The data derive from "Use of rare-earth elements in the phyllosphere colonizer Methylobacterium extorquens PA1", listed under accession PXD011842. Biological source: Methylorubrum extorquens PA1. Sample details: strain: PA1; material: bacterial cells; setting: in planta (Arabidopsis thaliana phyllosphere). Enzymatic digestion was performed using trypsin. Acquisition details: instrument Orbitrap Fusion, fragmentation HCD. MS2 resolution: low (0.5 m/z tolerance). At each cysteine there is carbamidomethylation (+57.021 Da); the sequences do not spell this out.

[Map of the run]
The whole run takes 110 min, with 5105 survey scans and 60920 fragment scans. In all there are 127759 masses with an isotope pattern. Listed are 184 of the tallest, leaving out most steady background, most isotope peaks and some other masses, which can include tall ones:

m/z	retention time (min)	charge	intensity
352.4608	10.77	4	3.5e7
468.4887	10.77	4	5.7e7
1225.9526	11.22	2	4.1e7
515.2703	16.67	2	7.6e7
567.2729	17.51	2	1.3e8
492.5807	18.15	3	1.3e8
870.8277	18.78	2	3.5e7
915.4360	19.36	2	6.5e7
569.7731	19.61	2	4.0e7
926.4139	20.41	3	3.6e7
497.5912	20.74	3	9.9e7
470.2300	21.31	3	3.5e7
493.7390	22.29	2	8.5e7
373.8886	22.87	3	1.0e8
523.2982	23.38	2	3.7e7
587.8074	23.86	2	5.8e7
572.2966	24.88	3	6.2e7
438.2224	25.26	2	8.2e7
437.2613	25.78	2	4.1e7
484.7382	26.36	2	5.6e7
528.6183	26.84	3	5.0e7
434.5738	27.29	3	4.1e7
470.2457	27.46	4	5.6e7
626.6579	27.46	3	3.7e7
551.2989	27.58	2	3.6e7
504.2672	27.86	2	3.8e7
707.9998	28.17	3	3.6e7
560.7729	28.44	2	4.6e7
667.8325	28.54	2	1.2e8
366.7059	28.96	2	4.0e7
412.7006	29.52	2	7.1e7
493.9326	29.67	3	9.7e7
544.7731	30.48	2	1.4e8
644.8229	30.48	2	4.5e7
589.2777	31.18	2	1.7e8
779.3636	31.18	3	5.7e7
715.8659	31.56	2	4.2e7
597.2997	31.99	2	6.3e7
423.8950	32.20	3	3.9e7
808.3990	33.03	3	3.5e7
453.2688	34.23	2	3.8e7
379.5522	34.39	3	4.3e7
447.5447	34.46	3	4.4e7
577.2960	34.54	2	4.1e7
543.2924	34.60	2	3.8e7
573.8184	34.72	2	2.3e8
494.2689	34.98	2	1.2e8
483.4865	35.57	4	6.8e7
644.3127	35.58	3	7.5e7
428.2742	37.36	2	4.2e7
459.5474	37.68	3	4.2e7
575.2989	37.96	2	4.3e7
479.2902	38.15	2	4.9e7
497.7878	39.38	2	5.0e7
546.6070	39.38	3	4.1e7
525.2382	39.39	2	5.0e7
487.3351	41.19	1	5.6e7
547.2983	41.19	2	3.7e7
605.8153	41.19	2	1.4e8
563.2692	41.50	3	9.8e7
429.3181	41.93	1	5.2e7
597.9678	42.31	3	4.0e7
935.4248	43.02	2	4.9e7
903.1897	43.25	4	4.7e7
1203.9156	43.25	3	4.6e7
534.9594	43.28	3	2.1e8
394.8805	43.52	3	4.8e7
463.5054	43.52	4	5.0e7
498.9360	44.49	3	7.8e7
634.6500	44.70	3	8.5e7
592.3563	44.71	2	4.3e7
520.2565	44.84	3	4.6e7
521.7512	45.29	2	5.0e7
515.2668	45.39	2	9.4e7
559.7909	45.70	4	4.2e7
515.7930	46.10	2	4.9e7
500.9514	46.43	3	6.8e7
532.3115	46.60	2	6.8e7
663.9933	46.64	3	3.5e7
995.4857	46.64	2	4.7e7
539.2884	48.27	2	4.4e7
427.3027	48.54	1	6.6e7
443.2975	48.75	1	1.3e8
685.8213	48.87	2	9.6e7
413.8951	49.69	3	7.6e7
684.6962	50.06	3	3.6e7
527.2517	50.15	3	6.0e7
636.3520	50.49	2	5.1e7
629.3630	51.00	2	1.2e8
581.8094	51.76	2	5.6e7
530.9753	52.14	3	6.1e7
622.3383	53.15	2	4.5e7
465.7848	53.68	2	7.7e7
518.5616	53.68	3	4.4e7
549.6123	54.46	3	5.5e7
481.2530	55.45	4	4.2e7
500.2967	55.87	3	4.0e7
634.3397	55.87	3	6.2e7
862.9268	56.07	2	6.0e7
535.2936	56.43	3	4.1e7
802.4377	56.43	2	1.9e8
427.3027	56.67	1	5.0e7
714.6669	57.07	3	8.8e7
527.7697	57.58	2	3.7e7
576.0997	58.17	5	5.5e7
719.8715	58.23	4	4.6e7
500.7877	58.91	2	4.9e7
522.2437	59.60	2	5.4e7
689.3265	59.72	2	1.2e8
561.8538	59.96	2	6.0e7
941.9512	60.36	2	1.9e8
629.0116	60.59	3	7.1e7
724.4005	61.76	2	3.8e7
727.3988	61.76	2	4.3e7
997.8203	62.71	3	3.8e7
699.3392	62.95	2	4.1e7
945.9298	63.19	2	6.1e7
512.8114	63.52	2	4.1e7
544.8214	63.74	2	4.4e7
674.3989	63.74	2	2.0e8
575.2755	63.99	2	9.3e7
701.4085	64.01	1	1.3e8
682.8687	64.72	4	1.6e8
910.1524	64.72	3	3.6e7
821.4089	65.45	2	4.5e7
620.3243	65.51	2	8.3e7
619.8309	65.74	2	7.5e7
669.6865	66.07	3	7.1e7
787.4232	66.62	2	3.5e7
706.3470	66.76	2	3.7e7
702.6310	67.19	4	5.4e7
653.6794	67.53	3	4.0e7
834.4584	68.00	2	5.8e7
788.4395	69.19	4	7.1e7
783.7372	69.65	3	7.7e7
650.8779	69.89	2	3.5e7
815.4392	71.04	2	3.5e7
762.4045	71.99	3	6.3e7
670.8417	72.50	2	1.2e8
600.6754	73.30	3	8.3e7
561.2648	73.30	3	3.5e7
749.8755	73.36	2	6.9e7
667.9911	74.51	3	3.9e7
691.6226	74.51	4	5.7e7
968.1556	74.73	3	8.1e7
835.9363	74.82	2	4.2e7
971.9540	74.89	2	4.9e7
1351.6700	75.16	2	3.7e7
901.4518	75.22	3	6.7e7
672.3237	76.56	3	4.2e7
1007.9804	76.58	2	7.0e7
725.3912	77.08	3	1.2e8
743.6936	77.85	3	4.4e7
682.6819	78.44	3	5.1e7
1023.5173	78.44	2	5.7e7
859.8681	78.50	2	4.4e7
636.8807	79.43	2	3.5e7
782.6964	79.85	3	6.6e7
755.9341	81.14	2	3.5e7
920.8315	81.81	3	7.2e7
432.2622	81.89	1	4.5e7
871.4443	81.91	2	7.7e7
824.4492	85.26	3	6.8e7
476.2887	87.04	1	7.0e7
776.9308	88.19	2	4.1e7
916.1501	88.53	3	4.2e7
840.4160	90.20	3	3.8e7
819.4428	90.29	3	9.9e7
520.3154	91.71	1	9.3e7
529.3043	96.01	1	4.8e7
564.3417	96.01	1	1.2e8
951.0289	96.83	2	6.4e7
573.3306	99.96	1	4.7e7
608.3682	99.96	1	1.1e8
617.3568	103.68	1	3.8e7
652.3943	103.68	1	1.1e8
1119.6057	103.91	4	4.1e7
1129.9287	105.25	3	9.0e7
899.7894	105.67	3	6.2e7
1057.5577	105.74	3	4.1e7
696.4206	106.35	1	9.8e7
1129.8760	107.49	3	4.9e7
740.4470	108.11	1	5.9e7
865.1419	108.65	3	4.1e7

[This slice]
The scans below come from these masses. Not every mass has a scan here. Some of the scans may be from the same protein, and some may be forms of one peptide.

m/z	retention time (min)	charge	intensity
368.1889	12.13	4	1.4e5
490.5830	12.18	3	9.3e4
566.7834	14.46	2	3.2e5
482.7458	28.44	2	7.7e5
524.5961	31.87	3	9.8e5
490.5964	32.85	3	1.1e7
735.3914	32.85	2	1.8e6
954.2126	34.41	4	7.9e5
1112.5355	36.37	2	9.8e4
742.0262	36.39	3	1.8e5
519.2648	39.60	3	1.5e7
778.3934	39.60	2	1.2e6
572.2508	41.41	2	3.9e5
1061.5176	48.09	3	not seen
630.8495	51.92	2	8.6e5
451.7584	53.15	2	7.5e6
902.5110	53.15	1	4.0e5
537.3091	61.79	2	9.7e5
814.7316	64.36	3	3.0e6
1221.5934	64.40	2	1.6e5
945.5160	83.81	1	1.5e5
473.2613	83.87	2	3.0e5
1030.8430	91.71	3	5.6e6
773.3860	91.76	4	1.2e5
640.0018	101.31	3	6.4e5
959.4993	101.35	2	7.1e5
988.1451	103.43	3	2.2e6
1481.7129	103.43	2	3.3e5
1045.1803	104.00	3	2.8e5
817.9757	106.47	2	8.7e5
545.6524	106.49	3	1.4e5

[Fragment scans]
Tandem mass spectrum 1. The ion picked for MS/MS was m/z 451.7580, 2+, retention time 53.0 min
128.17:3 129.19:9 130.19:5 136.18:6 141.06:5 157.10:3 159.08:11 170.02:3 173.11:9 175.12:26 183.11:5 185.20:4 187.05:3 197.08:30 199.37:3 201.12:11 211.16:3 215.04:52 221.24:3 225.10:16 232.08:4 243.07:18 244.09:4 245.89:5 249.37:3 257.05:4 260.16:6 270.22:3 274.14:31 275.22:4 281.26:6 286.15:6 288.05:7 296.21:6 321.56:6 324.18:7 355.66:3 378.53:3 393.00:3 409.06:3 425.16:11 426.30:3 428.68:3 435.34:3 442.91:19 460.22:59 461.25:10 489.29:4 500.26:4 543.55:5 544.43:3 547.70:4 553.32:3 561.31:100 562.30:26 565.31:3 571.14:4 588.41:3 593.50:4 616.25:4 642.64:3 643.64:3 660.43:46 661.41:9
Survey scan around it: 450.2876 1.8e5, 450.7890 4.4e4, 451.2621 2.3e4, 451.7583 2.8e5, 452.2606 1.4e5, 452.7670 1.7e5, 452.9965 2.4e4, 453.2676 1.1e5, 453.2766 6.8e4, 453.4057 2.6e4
Shortlist: {"ELVTWVR": "99%"}
Peak labels:
175.12 → y1
274.14 → y2
460.22 → y3
561.31 → y4
660.43 → y5
243.07 → b2
157.10 → y1-H2O
225.10 → b2-H2O
324.18 → b3-H2O
425.16 → b4-H2O
215.04 → a2
442.91 → parent-H2O++
159.08 → imm W
426.30 → b4-H2O iso1
461.25 → y3 iso1
562.30 → y4 iso1
661.41 → y5 iso1

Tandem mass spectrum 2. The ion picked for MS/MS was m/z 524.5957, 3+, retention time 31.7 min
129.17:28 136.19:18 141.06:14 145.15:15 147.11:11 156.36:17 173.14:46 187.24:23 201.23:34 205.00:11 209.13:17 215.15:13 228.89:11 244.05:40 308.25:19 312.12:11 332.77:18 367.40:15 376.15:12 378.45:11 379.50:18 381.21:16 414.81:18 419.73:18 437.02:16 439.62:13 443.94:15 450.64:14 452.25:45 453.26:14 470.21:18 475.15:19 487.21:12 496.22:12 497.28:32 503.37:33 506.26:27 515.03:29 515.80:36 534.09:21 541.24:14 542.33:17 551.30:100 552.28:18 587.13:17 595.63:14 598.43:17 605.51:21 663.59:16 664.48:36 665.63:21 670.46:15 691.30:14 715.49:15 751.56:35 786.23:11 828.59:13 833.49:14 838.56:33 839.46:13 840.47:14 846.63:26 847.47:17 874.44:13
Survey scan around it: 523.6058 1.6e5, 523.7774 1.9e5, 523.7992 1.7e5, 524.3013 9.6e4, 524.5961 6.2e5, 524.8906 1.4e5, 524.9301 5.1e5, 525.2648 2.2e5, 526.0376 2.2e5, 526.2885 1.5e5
Shortlist: {"M[+15.9949]GTAEVESSLVAHPK": "99%"}
Peak labels:
147.11 → y1
244.05 → y2
381.21 → y3
452.25 → y4
551.30 → y5
664.48 → y6
751.56 → y7
838.56 → y8
419.73 → y8++
534.09 → y10++
598.43 → y11++
205.00 → b2
506.26 → b5
605.51 → b6
129.17 → y1-H2O
453.26 → y4 iso1
552.28 → y5 iso1
839.46 → y8 iso1

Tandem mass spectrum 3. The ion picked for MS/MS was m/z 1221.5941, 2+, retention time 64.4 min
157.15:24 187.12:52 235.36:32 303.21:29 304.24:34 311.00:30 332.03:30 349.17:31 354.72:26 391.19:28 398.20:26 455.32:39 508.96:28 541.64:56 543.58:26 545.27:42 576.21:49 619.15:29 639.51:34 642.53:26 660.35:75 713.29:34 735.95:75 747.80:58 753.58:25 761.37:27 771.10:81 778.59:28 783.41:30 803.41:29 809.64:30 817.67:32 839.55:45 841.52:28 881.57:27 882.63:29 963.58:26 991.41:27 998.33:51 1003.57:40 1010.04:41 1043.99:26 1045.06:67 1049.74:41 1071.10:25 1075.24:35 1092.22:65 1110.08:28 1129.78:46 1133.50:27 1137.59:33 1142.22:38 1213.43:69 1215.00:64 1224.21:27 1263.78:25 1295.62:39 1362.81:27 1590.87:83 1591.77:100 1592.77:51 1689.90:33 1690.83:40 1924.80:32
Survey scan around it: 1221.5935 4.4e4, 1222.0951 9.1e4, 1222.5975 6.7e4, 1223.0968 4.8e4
Shortlist: {"GQGIYAYVTLNEGEEGTDELRK": "90%"}
Peak labels:
303.21 → y2
545.27 → y4
660.35 → y5
761.37 → y6
1133.50 → y10
1590.87 → y14
1689.90 → y15
1043.99 → y18++
753.58 → b7
398.20 → y3-H2O
1213.43 → parent-NH3++
1591.77 → y14 iso1
1690.83 → y15 iso1

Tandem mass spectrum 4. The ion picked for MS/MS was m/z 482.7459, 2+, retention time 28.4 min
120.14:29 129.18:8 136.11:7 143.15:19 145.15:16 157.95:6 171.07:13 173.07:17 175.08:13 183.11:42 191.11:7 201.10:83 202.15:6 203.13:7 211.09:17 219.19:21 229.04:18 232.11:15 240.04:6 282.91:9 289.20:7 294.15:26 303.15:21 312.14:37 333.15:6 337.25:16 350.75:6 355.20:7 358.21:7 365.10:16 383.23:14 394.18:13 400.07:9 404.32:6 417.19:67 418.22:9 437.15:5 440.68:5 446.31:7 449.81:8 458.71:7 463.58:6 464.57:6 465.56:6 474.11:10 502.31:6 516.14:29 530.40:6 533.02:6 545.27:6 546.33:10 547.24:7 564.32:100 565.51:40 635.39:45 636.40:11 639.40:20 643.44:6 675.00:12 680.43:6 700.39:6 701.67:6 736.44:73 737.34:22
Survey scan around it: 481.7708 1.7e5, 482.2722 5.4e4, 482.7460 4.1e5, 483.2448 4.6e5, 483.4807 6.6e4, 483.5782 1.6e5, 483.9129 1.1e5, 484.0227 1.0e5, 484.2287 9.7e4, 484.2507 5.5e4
Shortlist: {"EVTAFNAGR": "99%"}
Peak labels:
175.08 → y1
232.11 → y2
303.15 → y3
417.19 → y4
564.32 → y5
282.91 → y5++
635.39 → y6
736.44 → y7
229.04 → b2
211.09 → b2-H2O
312.14 → b3-H2O
383.23 → b4-H2O
201.10 → a2
120.14 → imm F
565.51 → y5 iso1
636.40 → y6 iso1
737.34 → y7 iso1

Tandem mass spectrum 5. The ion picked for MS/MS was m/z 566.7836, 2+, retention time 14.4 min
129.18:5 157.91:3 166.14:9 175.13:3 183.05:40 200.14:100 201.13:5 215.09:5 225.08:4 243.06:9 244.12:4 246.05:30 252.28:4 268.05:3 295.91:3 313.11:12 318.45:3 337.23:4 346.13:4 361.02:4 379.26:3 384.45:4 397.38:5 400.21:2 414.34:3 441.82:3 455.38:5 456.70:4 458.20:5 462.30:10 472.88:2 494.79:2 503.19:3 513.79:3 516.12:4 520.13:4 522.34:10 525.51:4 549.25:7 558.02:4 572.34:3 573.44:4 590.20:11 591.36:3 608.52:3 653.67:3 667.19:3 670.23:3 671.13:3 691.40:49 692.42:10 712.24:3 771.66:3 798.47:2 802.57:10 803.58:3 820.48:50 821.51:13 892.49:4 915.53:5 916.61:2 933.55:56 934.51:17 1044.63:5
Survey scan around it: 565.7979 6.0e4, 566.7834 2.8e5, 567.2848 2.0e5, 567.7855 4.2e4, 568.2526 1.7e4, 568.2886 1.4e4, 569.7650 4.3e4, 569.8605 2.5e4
Shortlist: {"AQIETQTDAR": "99%"}
Peak labels:
175.13 → y1
246.05 → y2
462.30 → y4
590.20 → y5
691.40 → y6
820.48 → y7
933.55 → y8
200.14 → b2
313.11 → b3
572.34 → y5-H2O
915.53 → y8-H2O
1044.63 → y9-NH3
522.34 → y9-H2O++
183.05 → b2-NH3
414.34 → a4
591.36 → y5 iso1
692.42 → y6 iso1
821.51 → y7 iso1
916.61 → y8-H2O iso1
934.51 → y8 iso1

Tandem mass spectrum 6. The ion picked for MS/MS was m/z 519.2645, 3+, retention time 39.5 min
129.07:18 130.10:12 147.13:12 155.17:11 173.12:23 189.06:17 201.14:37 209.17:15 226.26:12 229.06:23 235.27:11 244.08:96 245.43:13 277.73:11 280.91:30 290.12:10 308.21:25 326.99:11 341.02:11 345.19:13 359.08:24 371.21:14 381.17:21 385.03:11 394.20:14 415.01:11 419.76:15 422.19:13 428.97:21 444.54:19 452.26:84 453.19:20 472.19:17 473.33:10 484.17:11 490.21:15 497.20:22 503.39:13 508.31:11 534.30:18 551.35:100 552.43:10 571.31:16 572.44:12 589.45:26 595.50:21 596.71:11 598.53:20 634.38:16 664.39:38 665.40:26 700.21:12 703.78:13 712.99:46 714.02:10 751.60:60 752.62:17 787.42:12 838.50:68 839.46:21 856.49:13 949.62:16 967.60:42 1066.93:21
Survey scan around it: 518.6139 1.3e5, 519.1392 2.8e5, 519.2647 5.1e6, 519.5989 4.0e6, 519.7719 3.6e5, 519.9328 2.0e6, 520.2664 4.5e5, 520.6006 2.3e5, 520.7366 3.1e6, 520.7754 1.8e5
Compared with scan 2, the neutral mass is about 15.99 Da lighter. Recurring here: scan 2's y3, y4, y5, y6, y7, y8, y8++ and y11++. Shifted by that mass: scan 2's b2 to 189.06, b5 to 490.21.
Shortlist: {"MGTAEVESSLVAHPK": "99%"}
Peak labels:
147.13 → y1
244.08 → y2
381.17 → y3
452.26 → y4
551.35 → y5
664.39 → y6
751.60 → y7
838.50 → y8
419.76 → y8++
967.60 → y9
484.17 → y9++
598.53 → y11++
712.99 → y14++
189.06 → b2
290.12 → b3
490.21 → b5
503.39 → b10++
129.07 → y1-H2O
472.19 → b5-H2O
571.31 → b6-H2O
534.30 → y5-NH3 or y10++
589.45 → b6 or y11-H2O++
453.19 → y4 iso1
552.43 → y5 iso1
752.62 → y7 iso1
839.46 → y8 iso1

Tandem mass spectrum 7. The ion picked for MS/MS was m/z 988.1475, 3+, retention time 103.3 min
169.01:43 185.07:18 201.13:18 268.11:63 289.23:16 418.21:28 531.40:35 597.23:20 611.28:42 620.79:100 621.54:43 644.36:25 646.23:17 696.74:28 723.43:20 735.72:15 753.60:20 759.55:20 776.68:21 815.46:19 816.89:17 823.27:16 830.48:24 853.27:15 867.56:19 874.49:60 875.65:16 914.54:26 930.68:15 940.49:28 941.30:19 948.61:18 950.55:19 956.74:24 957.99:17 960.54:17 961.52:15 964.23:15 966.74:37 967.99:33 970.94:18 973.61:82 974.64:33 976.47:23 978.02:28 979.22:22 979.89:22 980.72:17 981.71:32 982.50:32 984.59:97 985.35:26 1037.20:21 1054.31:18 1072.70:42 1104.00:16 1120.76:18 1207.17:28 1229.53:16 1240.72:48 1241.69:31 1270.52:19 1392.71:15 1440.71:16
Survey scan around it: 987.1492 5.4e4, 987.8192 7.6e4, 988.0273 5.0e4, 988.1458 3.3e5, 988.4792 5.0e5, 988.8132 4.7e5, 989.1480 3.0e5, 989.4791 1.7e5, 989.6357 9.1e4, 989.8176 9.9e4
Shortlist: {"IAEDDFGSLGDTSTLAEPAVVDDLIENR": "99%"}
Peak labels:
289.23 → y2
418.21 → y3
531.40 → y4
644.36 → y5
759.55 → y6
874.49 → y7
973.61 → y8
1072.70 → y9
1240.72 → y11
620.79 → y11++
1440.71 → y13
979.89 → y18++
185.07 → b2
948.61 → b9
982.50 → parent-H2O+++
875.65 → y7 iso1
974.64 → y8 iso1
1241.69 → y11 iso1

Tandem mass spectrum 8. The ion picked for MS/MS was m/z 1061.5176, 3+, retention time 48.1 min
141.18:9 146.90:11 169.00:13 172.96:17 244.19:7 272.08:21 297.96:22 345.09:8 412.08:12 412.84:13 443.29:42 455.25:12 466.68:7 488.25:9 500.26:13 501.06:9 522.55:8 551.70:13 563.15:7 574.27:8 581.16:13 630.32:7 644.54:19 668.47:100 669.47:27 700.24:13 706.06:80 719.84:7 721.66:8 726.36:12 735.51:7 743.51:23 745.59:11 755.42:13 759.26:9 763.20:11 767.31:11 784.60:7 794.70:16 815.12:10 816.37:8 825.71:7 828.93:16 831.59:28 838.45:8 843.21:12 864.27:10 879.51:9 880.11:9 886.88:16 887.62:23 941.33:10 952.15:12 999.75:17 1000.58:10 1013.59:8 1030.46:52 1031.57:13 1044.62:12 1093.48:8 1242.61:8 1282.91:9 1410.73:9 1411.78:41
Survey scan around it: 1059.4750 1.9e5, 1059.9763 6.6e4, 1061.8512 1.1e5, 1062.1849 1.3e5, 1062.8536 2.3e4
Shortlist: {"[+43.0058]-EVTTGSVNKAPSSNSGNVPAENPAYPQPAQK": "35%"}
Peak labels:
443.29 → y4
668.47 → y6
999.75 → y9
500.26 → y9++
1242.61 → y11
1410.73 → y13
706.06 → y13++
755.42 → y14++
172.96 → b1
272.08 → b2
1030.46 → b10
886.88 → b18++
1013.59 → b10-NH3
244.19 → a2
345.09 → a3
831.59 → y7 or b8
941.33 → y18++ or b9-H2O
669.47 → y6 iso1
1000.58 → y9 iso1
1031.57 → b10 iso1

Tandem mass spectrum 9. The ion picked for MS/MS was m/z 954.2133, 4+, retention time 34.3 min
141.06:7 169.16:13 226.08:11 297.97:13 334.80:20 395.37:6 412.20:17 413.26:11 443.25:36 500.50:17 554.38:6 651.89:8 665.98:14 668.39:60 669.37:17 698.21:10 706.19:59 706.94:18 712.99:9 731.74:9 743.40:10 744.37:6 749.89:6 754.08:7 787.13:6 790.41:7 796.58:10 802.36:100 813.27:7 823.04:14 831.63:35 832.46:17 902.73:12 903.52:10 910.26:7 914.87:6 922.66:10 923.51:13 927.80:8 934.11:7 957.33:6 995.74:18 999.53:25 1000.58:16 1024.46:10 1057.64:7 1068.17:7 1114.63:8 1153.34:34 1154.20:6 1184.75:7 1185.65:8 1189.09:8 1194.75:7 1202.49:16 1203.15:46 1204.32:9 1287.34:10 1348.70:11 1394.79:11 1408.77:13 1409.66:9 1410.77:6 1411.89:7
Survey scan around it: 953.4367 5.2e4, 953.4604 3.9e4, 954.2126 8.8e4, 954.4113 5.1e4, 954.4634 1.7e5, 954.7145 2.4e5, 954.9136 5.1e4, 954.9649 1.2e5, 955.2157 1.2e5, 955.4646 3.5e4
Shortlist: {"SQESSREVTTGSVNKAPSSNSGNVPAENPAYPQPAQK": "90%"}
Peak labels:
443.25 → y4
668.39 → y6
334.80 → y6++
999.53 → y9
500.50 → y9++
1348.70 → b13
923.51 → b18++
1024.46 → b20++
1153.34 → b23++
1202.49 → b24++
802.36 → b24+++
554.38 → y5-NH3
706.19 → y13++ or b21-H2O+++
831.63 → b16++ or y7
669.37 → y6 iso1
1000.58 → y9 iso1

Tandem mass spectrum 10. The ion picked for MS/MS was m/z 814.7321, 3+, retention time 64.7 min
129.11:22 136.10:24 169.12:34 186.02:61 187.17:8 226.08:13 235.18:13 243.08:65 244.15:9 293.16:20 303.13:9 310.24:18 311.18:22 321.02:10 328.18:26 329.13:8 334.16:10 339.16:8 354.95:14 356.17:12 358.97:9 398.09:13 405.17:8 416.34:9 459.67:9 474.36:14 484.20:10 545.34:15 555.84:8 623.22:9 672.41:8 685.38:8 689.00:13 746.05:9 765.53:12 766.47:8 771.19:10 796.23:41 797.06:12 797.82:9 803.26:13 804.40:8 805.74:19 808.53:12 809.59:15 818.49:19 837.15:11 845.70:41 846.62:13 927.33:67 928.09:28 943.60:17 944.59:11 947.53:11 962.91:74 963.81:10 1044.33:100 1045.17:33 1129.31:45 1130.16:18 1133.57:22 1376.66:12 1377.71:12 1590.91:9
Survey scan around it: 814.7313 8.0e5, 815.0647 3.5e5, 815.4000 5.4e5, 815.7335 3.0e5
Same neutral mass as scan 3, at another charge and at about the same time. Recurring here: that scan's y2, y4, y10, y14 and y18++.
Shortlist: {"GQGIYAYVTLNEGEEGTDELRK": "99%"}
Peak labels:
303.13 → y2
416.34 → y3
545.34 → y4
818.49 → y7
947.53 → y8
474.36 → y8++
1133.57 → y10
1376.66 → y12
689.00 → y12++
459.67 → y12+++
1590.91 → y14
796.23 → y14++
845.70 → y15++
927.33 → y16++
962.91 → y17++
1044.33 → y18++
1129.31 → y20++
186.02 → b2
243.08 → b3
129.11 → y1-H2O
169.12 → b2-NH3
226.08 → b3-NH3
339.16 → b4-NH3
328.18 → a4
136.10 → imm Y
1377.71 → y12 iso1

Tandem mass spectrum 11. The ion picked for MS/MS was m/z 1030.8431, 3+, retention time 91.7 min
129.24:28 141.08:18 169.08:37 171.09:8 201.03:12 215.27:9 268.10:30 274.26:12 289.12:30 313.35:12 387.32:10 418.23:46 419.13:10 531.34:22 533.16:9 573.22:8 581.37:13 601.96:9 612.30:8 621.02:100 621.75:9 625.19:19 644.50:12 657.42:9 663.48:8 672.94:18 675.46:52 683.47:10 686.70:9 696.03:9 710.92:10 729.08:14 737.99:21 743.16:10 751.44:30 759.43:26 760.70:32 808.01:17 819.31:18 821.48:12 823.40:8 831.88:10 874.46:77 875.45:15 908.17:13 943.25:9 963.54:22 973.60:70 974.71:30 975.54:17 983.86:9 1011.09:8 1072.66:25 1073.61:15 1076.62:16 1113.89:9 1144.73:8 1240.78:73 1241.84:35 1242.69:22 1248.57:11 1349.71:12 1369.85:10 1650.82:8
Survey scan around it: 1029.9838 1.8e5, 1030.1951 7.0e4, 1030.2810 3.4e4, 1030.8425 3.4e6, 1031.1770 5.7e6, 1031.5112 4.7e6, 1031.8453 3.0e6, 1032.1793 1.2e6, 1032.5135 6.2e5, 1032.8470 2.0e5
Compared with scan 7, the neutral mass is about 128.09 Da heavier. Shared peaks include scan 7's y4, y5, y6, y7, y8, y9, y11 and y11++. Moved by the same mass: that scan's b2 to 313.35 (b3 here), b9 to 1076.62 (b10 here).
Shortlist: {"KIAEDDFGSLGDTSTLAEPAVVDDLIENR": "99%"}
Peak labels:
289.12 → y2
418.23 → y3
531.34 → y4
644.50 → y5
759.43 → y6
874.46 → y7
973.60 → y8
1072.66 → y9
1240.78 → y11
621.02 → y11++
1369.85 → y12
313.35 → b3
963.54 → b9
1076.62 → b10
1248.57 → b12
625.19 → b12++
1349.71 → b13
675.46 → b13++
1650.82 → b16
419.13 → y3 iso1
875.45 → y7 iso1
1073.61 → y9 iso1
1241.84 → y11 iso1

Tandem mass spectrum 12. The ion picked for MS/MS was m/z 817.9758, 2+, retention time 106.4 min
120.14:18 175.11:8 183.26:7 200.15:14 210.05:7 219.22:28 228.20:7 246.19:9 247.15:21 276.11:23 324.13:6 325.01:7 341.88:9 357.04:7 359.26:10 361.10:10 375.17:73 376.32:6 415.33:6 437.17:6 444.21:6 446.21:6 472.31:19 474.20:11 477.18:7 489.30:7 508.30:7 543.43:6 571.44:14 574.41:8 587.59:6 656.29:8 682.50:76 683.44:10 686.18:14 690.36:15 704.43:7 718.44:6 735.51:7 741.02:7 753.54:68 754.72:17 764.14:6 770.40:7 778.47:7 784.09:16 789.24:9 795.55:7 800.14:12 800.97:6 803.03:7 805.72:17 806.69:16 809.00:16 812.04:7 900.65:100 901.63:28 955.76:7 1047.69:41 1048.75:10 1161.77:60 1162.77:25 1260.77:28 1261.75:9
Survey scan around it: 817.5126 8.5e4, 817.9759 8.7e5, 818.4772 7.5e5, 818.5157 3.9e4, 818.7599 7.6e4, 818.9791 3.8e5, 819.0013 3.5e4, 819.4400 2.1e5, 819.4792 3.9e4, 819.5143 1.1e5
Shortlist: {"VFQVNFFAPILLAR": "99%"}
Peak labels:
175.11 → y1
246.19 → y2
359.26 → y3
472.31 → y4
682.50 → y6
753.54 → y7
900.65 → y8
1047.69 → y9
1161.77 → y10
1260.77 → y11
247.15 → b2
375.17 → b3
474.20 → b4
228.20 → y2-H2O
571.44 → b5-NH3
718.44 → b6-NH3
219.22 → a2
446.21 → a4
809.00 → parent-H2O++
120.14 → imm F
376.32 → b3 iso1
683.44 → y6 iso1
754.72 → y7 iso1
901.63 → y8 iso1
1048.75 → y9 iso1
1162.77 → y10 iso1
1261.75 → y11 iso1

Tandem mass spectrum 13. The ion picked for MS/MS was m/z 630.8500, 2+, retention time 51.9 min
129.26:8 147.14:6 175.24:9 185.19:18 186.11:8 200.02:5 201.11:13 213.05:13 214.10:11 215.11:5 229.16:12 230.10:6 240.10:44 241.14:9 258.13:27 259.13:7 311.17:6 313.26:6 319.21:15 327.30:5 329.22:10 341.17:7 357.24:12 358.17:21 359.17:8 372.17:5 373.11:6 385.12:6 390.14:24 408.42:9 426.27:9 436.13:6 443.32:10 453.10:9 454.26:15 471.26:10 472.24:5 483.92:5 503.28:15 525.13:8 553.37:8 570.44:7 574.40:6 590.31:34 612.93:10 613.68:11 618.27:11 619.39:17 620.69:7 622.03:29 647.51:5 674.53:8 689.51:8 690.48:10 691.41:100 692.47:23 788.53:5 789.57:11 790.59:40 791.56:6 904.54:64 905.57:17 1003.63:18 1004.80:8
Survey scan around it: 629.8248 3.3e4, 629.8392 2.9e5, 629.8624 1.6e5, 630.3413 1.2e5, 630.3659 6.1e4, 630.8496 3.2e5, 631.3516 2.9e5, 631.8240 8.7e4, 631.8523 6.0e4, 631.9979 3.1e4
Shortlist: {"GSIVNVTSIAGSR": "99%"}
Peak labels:
175.24 → y1
319.21 → y3
390.14 → y4
503.28 → y5
590.31 → y6
691.41 → y7
790.59 → y8
904.54 → y9
1003.63 → y10
258.13 → b3
357.24 → b4
471.26 → b5
570.44 → b6
372.17 → y4-H2O
240.10 → b3-H2O
454.26 → b5-NH3
553.37 → b6-NH3
329.22 → a4
443.32 → a5
622.03 → parent-H2O++
692.47 → y7 iso1
791.56 → y8 iso1
905.57 → y9 iso1
1004.80 → y10 iso1

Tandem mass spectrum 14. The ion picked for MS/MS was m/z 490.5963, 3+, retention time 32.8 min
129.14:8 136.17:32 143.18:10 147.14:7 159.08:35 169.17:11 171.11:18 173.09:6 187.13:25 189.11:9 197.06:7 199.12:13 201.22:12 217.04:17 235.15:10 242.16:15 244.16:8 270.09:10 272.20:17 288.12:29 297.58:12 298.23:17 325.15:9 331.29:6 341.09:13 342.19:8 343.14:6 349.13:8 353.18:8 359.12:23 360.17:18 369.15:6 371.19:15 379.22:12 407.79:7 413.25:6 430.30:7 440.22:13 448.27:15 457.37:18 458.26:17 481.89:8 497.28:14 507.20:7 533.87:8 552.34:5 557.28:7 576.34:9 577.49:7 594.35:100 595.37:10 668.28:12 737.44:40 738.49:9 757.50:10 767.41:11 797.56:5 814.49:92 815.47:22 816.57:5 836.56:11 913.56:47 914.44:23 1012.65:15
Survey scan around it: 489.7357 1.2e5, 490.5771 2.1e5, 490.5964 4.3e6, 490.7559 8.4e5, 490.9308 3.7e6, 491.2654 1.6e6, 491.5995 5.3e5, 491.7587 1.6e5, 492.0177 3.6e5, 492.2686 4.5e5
Shortlist: {"VSEAAVVGYPHNVK": "99%"}
Peak labels:
147.14 → y1
497.28 → y4
594.35 → y5
757.50 → y6
379.22 → y6++
814.49 → y7
407.79 → y7++
272.20 → y7+++
913.56 → y8
457.37 → y8++
1012.65 → y9
187.13 → b2
557.28 → b6
129.14 → y1-H2O
576.34 → y5-H2O
169.17 → b2-H2O
369.15 → b4-H2O
440.22 → b5-H2O
159.08 → a2
288.12 → a3
136.17 → imm Y
595.37 → y5 iso1
815.47 → y7 iso1
914.44 → y8 iso1

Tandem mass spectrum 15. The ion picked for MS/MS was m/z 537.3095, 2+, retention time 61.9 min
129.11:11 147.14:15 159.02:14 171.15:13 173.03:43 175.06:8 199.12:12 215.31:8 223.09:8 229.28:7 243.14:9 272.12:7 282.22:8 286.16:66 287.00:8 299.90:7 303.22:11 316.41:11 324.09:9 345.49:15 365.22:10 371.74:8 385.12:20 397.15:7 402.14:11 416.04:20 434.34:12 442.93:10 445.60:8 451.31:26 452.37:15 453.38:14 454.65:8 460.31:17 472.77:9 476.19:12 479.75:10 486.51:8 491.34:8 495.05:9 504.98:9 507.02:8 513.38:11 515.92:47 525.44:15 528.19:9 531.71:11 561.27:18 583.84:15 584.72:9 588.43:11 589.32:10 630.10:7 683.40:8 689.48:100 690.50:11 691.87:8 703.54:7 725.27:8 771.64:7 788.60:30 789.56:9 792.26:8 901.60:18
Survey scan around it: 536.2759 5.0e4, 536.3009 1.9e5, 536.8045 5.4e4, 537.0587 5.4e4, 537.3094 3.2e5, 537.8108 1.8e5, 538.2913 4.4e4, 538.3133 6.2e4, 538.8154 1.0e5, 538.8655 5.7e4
Shortlist: {"[+43.0058]-ELVTWVRK": "90%"}
Peak labels:
147.14 → y1
303.22 → y2
588.43 → y4
689.48 → y5
788.60 → y6
901.60 → y7
451.31 → y7++
173.03 → b1
286.16 → b2
385.12 → b3
129.11 → y1-H2O
528.19 → parent-H2O++
159.02 → imm W
690.50 → y5 iso1
789.56 → y6 iso1

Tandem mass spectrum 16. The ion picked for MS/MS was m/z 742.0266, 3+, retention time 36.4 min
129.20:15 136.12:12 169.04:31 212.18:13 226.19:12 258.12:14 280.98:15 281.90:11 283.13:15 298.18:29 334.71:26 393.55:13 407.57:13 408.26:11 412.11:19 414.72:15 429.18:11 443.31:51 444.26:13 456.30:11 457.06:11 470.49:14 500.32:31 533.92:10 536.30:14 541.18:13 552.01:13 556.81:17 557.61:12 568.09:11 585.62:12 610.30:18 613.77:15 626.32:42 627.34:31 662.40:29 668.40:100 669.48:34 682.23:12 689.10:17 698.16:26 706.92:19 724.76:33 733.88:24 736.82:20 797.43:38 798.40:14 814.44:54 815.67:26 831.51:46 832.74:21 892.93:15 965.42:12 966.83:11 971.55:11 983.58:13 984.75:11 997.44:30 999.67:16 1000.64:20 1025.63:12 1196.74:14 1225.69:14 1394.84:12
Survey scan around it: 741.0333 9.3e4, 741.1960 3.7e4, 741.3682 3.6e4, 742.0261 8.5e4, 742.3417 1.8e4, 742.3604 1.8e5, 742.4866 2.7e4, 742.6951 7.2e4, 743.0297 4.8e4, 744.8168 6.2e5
Against scan 9, the neutral mass is about 1589.77 Da lighter. Shared peaks include scan 9's y4, y6, y6++, y9 and y9++.
Shortlist: {"APSSNSGNVPAENPAYPQPAQK": "90%"}
Peak labels:
443.31 → y4
668.40 → y6
334.71 → y6++
831.51 → y7
999.67 → y9
500.32 → y9++
169.04 → b2
814.44 → b9
613.77 → b13++
797.43 → b9-NH3
965.42 → b11-NH3
1225.69 → b13 or y11-NH3
136.12 → imm Y
444.26 → y4 iso1
669.48 → y6 iso1
798.40 → b9-NH3 iso1

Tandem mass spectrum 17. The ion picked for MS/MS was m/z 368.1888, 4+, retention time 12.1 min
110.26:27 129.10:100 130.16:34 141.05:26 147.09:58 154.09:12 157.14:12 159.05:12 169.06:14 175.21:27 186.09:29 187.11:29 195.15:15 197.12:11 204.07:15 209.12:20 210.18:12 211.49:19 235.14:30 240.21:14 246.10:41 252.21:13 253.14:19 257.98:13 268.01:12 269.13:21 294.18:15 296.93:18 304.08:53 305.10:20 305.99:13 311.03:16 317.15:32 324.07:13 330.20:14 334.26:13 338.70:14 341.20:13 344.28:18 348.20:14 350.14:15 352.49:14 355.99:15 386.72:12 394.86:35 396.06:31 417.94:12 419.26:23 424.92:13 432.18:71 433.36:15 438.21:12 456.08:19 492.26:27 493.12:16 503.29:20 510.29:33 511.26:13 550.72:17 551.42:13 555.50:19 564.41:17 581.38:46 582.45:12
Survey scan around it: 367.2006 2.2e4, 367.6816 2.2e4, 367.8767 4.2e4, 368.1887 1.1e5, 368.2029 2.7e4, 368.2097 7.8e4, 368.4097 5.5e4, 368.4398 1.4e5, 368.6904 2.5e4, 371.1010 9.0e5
Shortlist: {"LANAHDLSTKDER": "95%"}
Peak labels:
175.21 → y1
304.08 → y2
419.26 → y3
246.10 → y6+++
424.92 → y7++
157.14 → a2 or y1-H2O
110.26 → imm H

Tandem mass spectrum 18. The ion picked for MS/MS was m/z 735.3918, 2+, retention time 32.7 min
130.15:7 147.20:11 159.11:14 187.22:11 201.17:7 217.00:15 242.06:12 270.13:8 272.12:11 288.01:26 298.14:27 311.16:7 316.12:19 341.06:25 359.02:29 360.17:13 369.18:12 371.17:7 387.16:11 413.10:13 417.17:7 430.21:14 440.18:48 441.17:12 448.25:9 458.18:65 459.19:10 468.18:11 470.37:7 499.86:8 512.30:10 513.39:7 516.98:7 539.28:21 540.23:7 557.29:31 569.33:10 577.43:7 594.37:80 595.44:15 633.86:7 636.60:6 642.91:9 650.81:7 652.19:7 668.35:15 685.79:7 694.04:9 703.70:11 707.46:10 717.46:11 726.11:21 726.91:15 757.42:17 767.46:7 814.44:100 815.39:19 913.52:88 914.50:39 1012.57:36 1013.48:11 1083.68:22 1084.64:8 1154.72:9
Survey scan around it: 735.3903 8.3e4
Same neutral mass as scan 14, in a different charge state and at about the same time. Shared peaks include scan 14's b2, b6, y1, y5, y6, y7, y8 and y9.
Shortlist: {"VSEAAVVGYPHNVK": "99%"}
Peak labels:
147.20 → y1
594.37 → y5
757.42 → y6
814.44 → y7
913.52 → y8
1012.57 → y9
1083.68 → y10
1154.72 → y11
685.79 → y13++
187.22 → b2
316.12 → b3
387.16 → b4
458.18 → b5
557.29 → b6
130.15 → y1-NH3
577.43 → y5-NH3
298.14 → b3-H2O
369.18 → b4-H2O
440.18 → b5-H2O
539.28 → b6-H2O
159.11 → a2
430.21 → a5
441.17 → b5-H2O iso1
459.19 → b5 iso1
540.23 → b6-H2O iso1
595.44 → y5 iso1
815.39 → y7 iso1
914.50 → y8 iso1
1013.48 → y9 iso1
1084.64 → y10 iso1

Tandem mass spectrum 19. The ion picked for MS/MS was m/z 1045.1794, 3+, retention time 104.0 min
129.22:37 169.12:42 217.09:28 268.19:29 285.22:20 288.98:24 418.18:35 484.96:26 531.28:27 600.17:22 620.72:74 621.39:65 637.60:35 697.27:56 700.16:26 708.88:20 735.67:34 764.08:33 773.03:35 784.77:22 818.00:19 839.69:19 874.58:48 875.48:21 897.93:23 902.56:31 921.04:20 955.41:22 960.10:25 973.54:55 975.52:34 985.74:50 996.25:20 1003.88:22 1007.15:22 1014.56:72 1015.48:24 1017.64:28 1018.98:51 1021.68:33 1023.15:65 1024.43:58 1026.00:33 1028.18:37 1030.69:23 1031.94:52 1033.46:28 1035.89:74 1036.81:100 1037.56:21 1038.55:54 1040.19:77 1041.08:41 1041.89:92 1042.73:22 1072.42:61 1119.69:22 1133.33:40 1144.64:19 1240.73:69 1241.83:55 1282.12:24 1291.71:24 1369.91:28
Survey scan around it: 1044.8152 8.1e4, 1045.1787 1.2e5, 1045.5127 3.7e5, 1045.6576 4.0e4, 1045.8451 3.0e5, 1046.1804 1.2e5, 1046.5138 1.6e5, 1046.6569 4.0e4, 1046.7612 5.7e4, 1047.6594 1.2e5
Shortlist: {"[+43.0058]-KIAEDDFGSLGDTSTLAEPAVVDDLIENR": "45%"}
Peak labels:
288.98 → y2
418.18 → y3
531.28 → y4
874.58 → y7
973.54 → y8
1072.42 → y9
1240.73 → y11
1369.91 → y12
285.22 → b2
600.17 → b5
1119.69 → b10
1291.71 → b12
996.25 → b19++
1031.94 → b20++
955.41 → y8-H2O
268.19 → b2-NH3
697.27 → b13++ or b6-H2O
875.48 → y7 iso1
1241.83 → y11 iso1

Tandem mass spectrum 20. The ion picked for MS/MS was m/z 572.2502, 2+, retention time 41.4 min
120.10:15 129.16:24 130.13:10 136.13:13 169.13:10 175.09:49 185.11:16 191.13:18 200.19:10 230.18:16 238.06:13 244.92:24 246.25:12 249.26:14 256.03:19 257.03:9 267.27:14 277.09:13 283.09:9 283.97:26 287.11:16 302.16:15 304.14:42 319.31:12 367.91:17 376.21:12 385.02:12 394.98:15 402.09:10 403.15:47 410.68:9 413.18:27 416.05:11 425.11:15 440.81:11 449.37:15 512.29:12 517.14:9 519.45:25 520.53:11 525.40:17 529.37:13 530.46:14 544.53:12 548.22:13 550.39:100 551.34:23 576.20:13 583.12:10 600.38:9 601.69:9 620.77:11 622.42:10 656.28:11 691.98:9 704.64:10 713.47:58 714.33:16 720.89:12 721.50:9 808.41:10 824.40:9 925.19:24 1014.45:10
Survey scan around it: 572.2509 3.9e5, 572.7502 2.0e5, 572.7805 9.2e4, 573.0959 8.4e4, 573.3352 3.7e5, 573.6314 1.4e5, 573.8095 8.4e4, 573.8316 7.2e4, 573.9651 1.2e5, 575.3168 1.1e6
Shortlist: {"EGDEYFVER": "99%"}
Peak labels:
175.09 → y1
304.14 → y2
403.15 → y3
550.39 → y4
713.47 → y5
1014.45 → y8
302.16 → b3
287.11 → y2-NH3
824.40 → y6-H2O
169.13 → b2-H2O
283.97 → b3-H2O
413.18 → b4-H2O
576.20 → b5-H2O
120.10 → imm F
136.13 → imm Y
551.34 → y4 iso1
714.33 → y5 iso1

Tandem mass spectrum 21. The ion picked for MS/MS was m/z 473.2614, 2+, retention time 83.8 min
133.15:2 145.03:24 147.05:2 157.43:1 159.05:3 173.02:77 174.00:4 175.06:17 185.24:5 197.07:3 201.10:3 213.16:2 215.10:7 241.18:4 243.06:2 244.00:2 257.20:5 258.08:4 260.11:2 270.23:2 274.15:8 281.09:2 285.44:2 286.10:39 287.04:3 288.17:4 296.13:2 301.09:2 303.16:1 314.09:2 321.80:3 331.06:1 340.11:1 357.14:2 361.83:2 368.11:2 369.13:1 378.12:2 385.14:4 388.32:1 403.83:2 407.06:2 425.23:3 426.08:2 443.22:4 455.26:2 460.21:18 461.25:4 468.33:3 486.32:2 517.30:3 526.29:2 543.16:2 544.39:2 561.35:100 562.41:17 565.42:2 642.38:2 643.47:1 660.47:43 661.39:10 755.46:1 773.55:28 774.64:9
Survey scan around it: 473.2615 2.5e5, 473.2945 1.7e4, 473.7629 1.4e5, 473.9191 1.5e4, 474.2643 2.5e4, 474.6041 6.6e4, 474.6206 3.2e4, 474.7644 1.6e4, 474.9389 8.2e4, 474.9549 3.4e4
Relative to scan 1, this peptide measures about 43.01 Da heavier. Shared peaks include that scan's y1, y2, y3, y4 and y5. Moved by the same mass: scan 1's b2 to 286.10.
Shortlist: {"[+43.0058]-ELVTWVR": "90%"}
Peak labels:
175.06 → y1
274.15 → y2
460.21 → y3
561.35 → y4
281.09 → y4++
660.47 → y5
773.55 → y6
173.02 → b1
286.10 → b2
385.14 → b3
486.32 → b4
257.20 → y2-NH3
443.22 → y3-NH3
642.38 → y5-H2O
468.33 → b4-H2O
145.03 → a1
159.05 → imm W
461.25 → y3 iso1
562.41 → y4 iso1
661.39 → y5 iso1
774.64 → y6 iso1

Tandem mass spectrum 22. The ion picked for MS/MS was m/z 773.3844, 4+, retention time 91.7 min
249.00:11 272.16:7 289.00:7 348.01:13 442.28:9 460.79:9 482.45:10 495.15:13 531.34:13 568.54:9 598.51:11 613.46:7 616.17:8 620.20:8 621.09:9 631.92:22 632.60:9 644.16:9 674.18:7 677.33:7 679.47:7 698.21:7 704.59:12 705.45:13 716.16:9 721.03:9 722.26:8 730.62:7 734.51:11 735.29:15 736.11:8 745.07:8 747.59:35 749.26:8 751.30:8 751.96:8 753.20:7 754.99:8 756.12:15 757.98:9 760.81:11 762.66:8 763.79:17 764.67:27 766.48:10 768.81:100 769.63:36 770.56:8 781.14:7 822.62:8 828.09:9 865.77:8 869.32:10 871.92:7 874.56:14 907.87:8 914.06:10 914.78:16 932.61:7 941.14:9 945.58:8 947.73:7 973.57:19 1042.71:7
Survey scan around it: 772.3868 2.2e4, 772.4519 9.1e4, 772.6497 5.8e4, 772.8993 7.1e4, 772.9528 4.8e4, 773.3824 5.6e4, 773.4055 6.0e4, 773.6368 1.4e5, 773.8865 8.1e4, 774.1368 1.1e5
Same neutral mass as scan 11, at another charge and at about the same time. Recurring here: that scan's y4, y7, y8 and y11++.
Shortlist: {"KIAEDDFGSLGDTSTLAEPAVVDDLIENR": "90%"}
Peak labels:
531.34 → y4
874.56 → y7
973.57 → y8
621.09 → y11++
721.03 → y13++
828.09 → y15++
442.28 → b4
482.45 → b9++
272.16 → y2-NH3
945.58 → b9-H2O

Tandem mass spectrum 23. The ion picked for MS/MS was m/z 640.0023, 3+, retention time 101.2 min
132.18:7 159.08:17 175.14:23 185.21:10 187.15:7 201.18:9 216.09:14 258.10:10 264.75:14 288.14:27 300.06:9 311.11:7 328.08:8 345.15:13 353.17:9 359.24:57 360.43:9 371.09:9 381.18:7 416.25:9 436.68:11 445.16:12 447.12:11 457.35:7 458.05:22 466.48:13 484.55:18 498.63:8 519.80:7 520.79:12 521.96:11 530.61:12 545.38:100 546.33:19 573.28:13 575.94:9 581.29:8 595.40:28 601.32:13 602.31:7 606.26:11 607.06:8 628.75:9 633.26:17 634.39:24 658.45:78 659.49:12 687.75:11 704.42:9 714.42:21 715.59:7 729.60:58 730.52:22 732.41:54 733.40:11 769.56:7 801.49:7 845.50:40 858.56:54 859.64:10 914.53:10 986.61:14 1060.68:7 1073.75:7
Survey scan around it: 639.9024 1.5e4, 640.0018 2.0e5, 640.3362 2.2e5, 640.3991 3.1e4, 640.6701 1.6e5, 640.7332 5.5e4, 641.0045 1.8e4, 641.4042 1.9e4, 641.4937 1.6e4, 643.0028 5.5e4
Shortlist: {"MPAFEGVLSQEALWAIR": "99%"}
Peak labels:
175.14 → y1
288.14 → y2
359.24 → y3
545.38 → y4
658.45 → y5
729.60 → y6
858.56 → y7
986.61 → y8
1073.75 → y9
300.06 → b3
447.12 → b4
633.26 → b6
732.41 → b7
1060.68 → b10
595.40 → b11++
714.42 → b7-H2O
914.53 → b9-H2O
201.18 → a2
704.42 → a7
845.50 → b8 or y15++
159.08 → imm W
360.43 → y3 iso1
546.33 → y4 iso1
659.49 → y5 iso1
715.59 → b7-H2O iso1
730.52 → y6 iso1
733.40 → b7 iso1
859.64 → y7 iso1

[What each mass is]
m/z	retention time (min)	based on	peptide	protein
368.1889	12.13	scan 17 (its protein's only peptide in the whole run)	LANAHDLSTKDER	Uncharacterized protein (A0AAX3WEA9) (rests on one peptide)
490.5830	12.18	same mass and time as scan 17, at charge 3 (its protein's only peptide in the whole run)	LANAHDLSTKDER	Uncharacterized protein (A0AAX3WEA9) (rests on one peptide)
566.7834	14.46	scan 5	AQIETQTDAR	Uncharacterized protein (A0A2N9AUQ4)
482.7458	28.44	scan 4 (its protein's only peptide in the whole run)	EVTAFNAGR	Nuclear transport factor 2 family protein (A0AAX3WEP5) (rests on one peptide)
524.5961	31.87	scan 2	M[+15.9949]GTAEVESSLVAHPK	acsA
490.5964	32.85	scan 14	VSEAAVVGYPHNVK	acsA
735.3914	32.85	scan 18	VSEAAVVGYPHNVK	acsA
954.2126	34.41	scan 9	SQESSREVTTGSVNKAPSSNSGNVPAENPAYPQPAQK	Uncharacterized protein (A0A2N9AUQ4)
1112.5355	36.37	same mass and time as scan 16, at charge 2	APSSNSGNVPAENPAYPQPAQK	Uncharacterized protein (A0A2N9AUQ4)
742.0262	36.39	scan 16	APSSNSGNVPAENPAYPQPAQK	Uncharacterized protein (A0A2N9AUQ4)
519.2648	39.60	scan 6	MGTAEVESSLVAHPK	acsA
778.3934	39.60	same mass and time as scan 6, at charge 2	MGTAEVESSLVAHPK	acsA
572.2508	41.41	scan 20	EGDEYFVER	Cytochrome c-550 PedF (A0A1S1P1L9)
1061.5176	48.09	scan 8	[+43.0058]-EVTTGSVNKAPSSNSGNVPAENPAYPQPAQK (only a guess)	Uncharacterized protein (A0A2N9AUQ4), if the peptide is right
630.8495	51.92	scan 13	GSIVNVTSIAGSR	fixR
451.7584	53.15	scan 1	ELVTWVR	acsA
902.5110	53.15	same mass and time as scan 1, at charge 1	ELVTWVR	acsA
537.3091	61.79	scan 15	[+43.0058]-ELVTWVRK	acsA
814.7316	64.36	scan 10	GQGIYAYVTLNEGEEGTDELRK	acsA
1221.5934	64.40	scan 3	GQGIYAYVTLNEGEEGTDELRK	acsA
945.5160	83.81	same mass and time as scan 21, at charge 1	[+43.0058]-ELVTWVR	acsA
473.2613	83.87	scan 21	[+43.0058]-ELVTWVR	acsA
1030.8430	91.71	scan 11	KIAEDDFGSLGDTSTLAEPAVVDDLIENR	acsA
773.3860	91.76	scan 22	KIAEDDFGSLGDTSTLAEPAVVDDLIENR	acsA
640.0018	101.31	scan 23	MPAFEGVLSQEALWAIR	Cytochrome c-550 PedF (A0A1S1P1L9)
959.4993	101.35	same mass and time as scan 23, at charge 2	MPAFEGVLSQEALWAIR	Cytochrome c-550 PedF (A0A1S1P1L9)
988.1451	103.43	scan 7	IAEDDFGSLGDTSTLAEPAVVDDLIENR	acsA
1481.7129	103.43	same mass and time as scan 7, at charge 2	IAEDDFGSLGDTSTLAEPAVVDDLIENR	acsA
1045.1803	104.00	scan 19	[+43.0058]-KIAEDDFGSLGDTSTLAEPAVVDDLIENR (only a guess)	acsA, if the peptide is right
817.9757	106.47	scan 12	VFQVNFFAPILLAR	fixR
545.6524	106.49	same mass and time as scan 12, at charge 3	VFQVNFFAPILLAR	fixR

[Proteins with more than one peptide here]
- Scans 1, 2, 3, 6, 7, 10, 11, 14, 15, 18, 21 and 22: 7 peptides of Acetyl-coenzyme A synthetase (acsA, A9W5V0, Methylorubrum extorquens). These scans cover residues 526-584 and 616-644 of its 649 residues. Scan 19 may belong here too.
- Scans 5, 9 and 16: 3 peptides of Uncharacterized protein (TK0001_4459, A0A2N9AUQ4, Methylorubrum extorquens). These scans cover residues 2-11 and 53-89 of its 92 residues. Scan 8 may belong here too.
- Scans 12 and 13: 2 peptides of Short-chain dehydrogenase/reductase SDR (fixR, A0A2N9AK72, Methylorubrum extorquens). These scans cover residues 117-130 and 141-153 of its 250 residues.
- Scans 20 and 23: 2 peptides of Cytochrome c-550 PedF (BK022_18165, A0A1S1P1L9, Methylorubrum extorquens). These scans cover residues 94-102 and 115-131 of its 140 residues.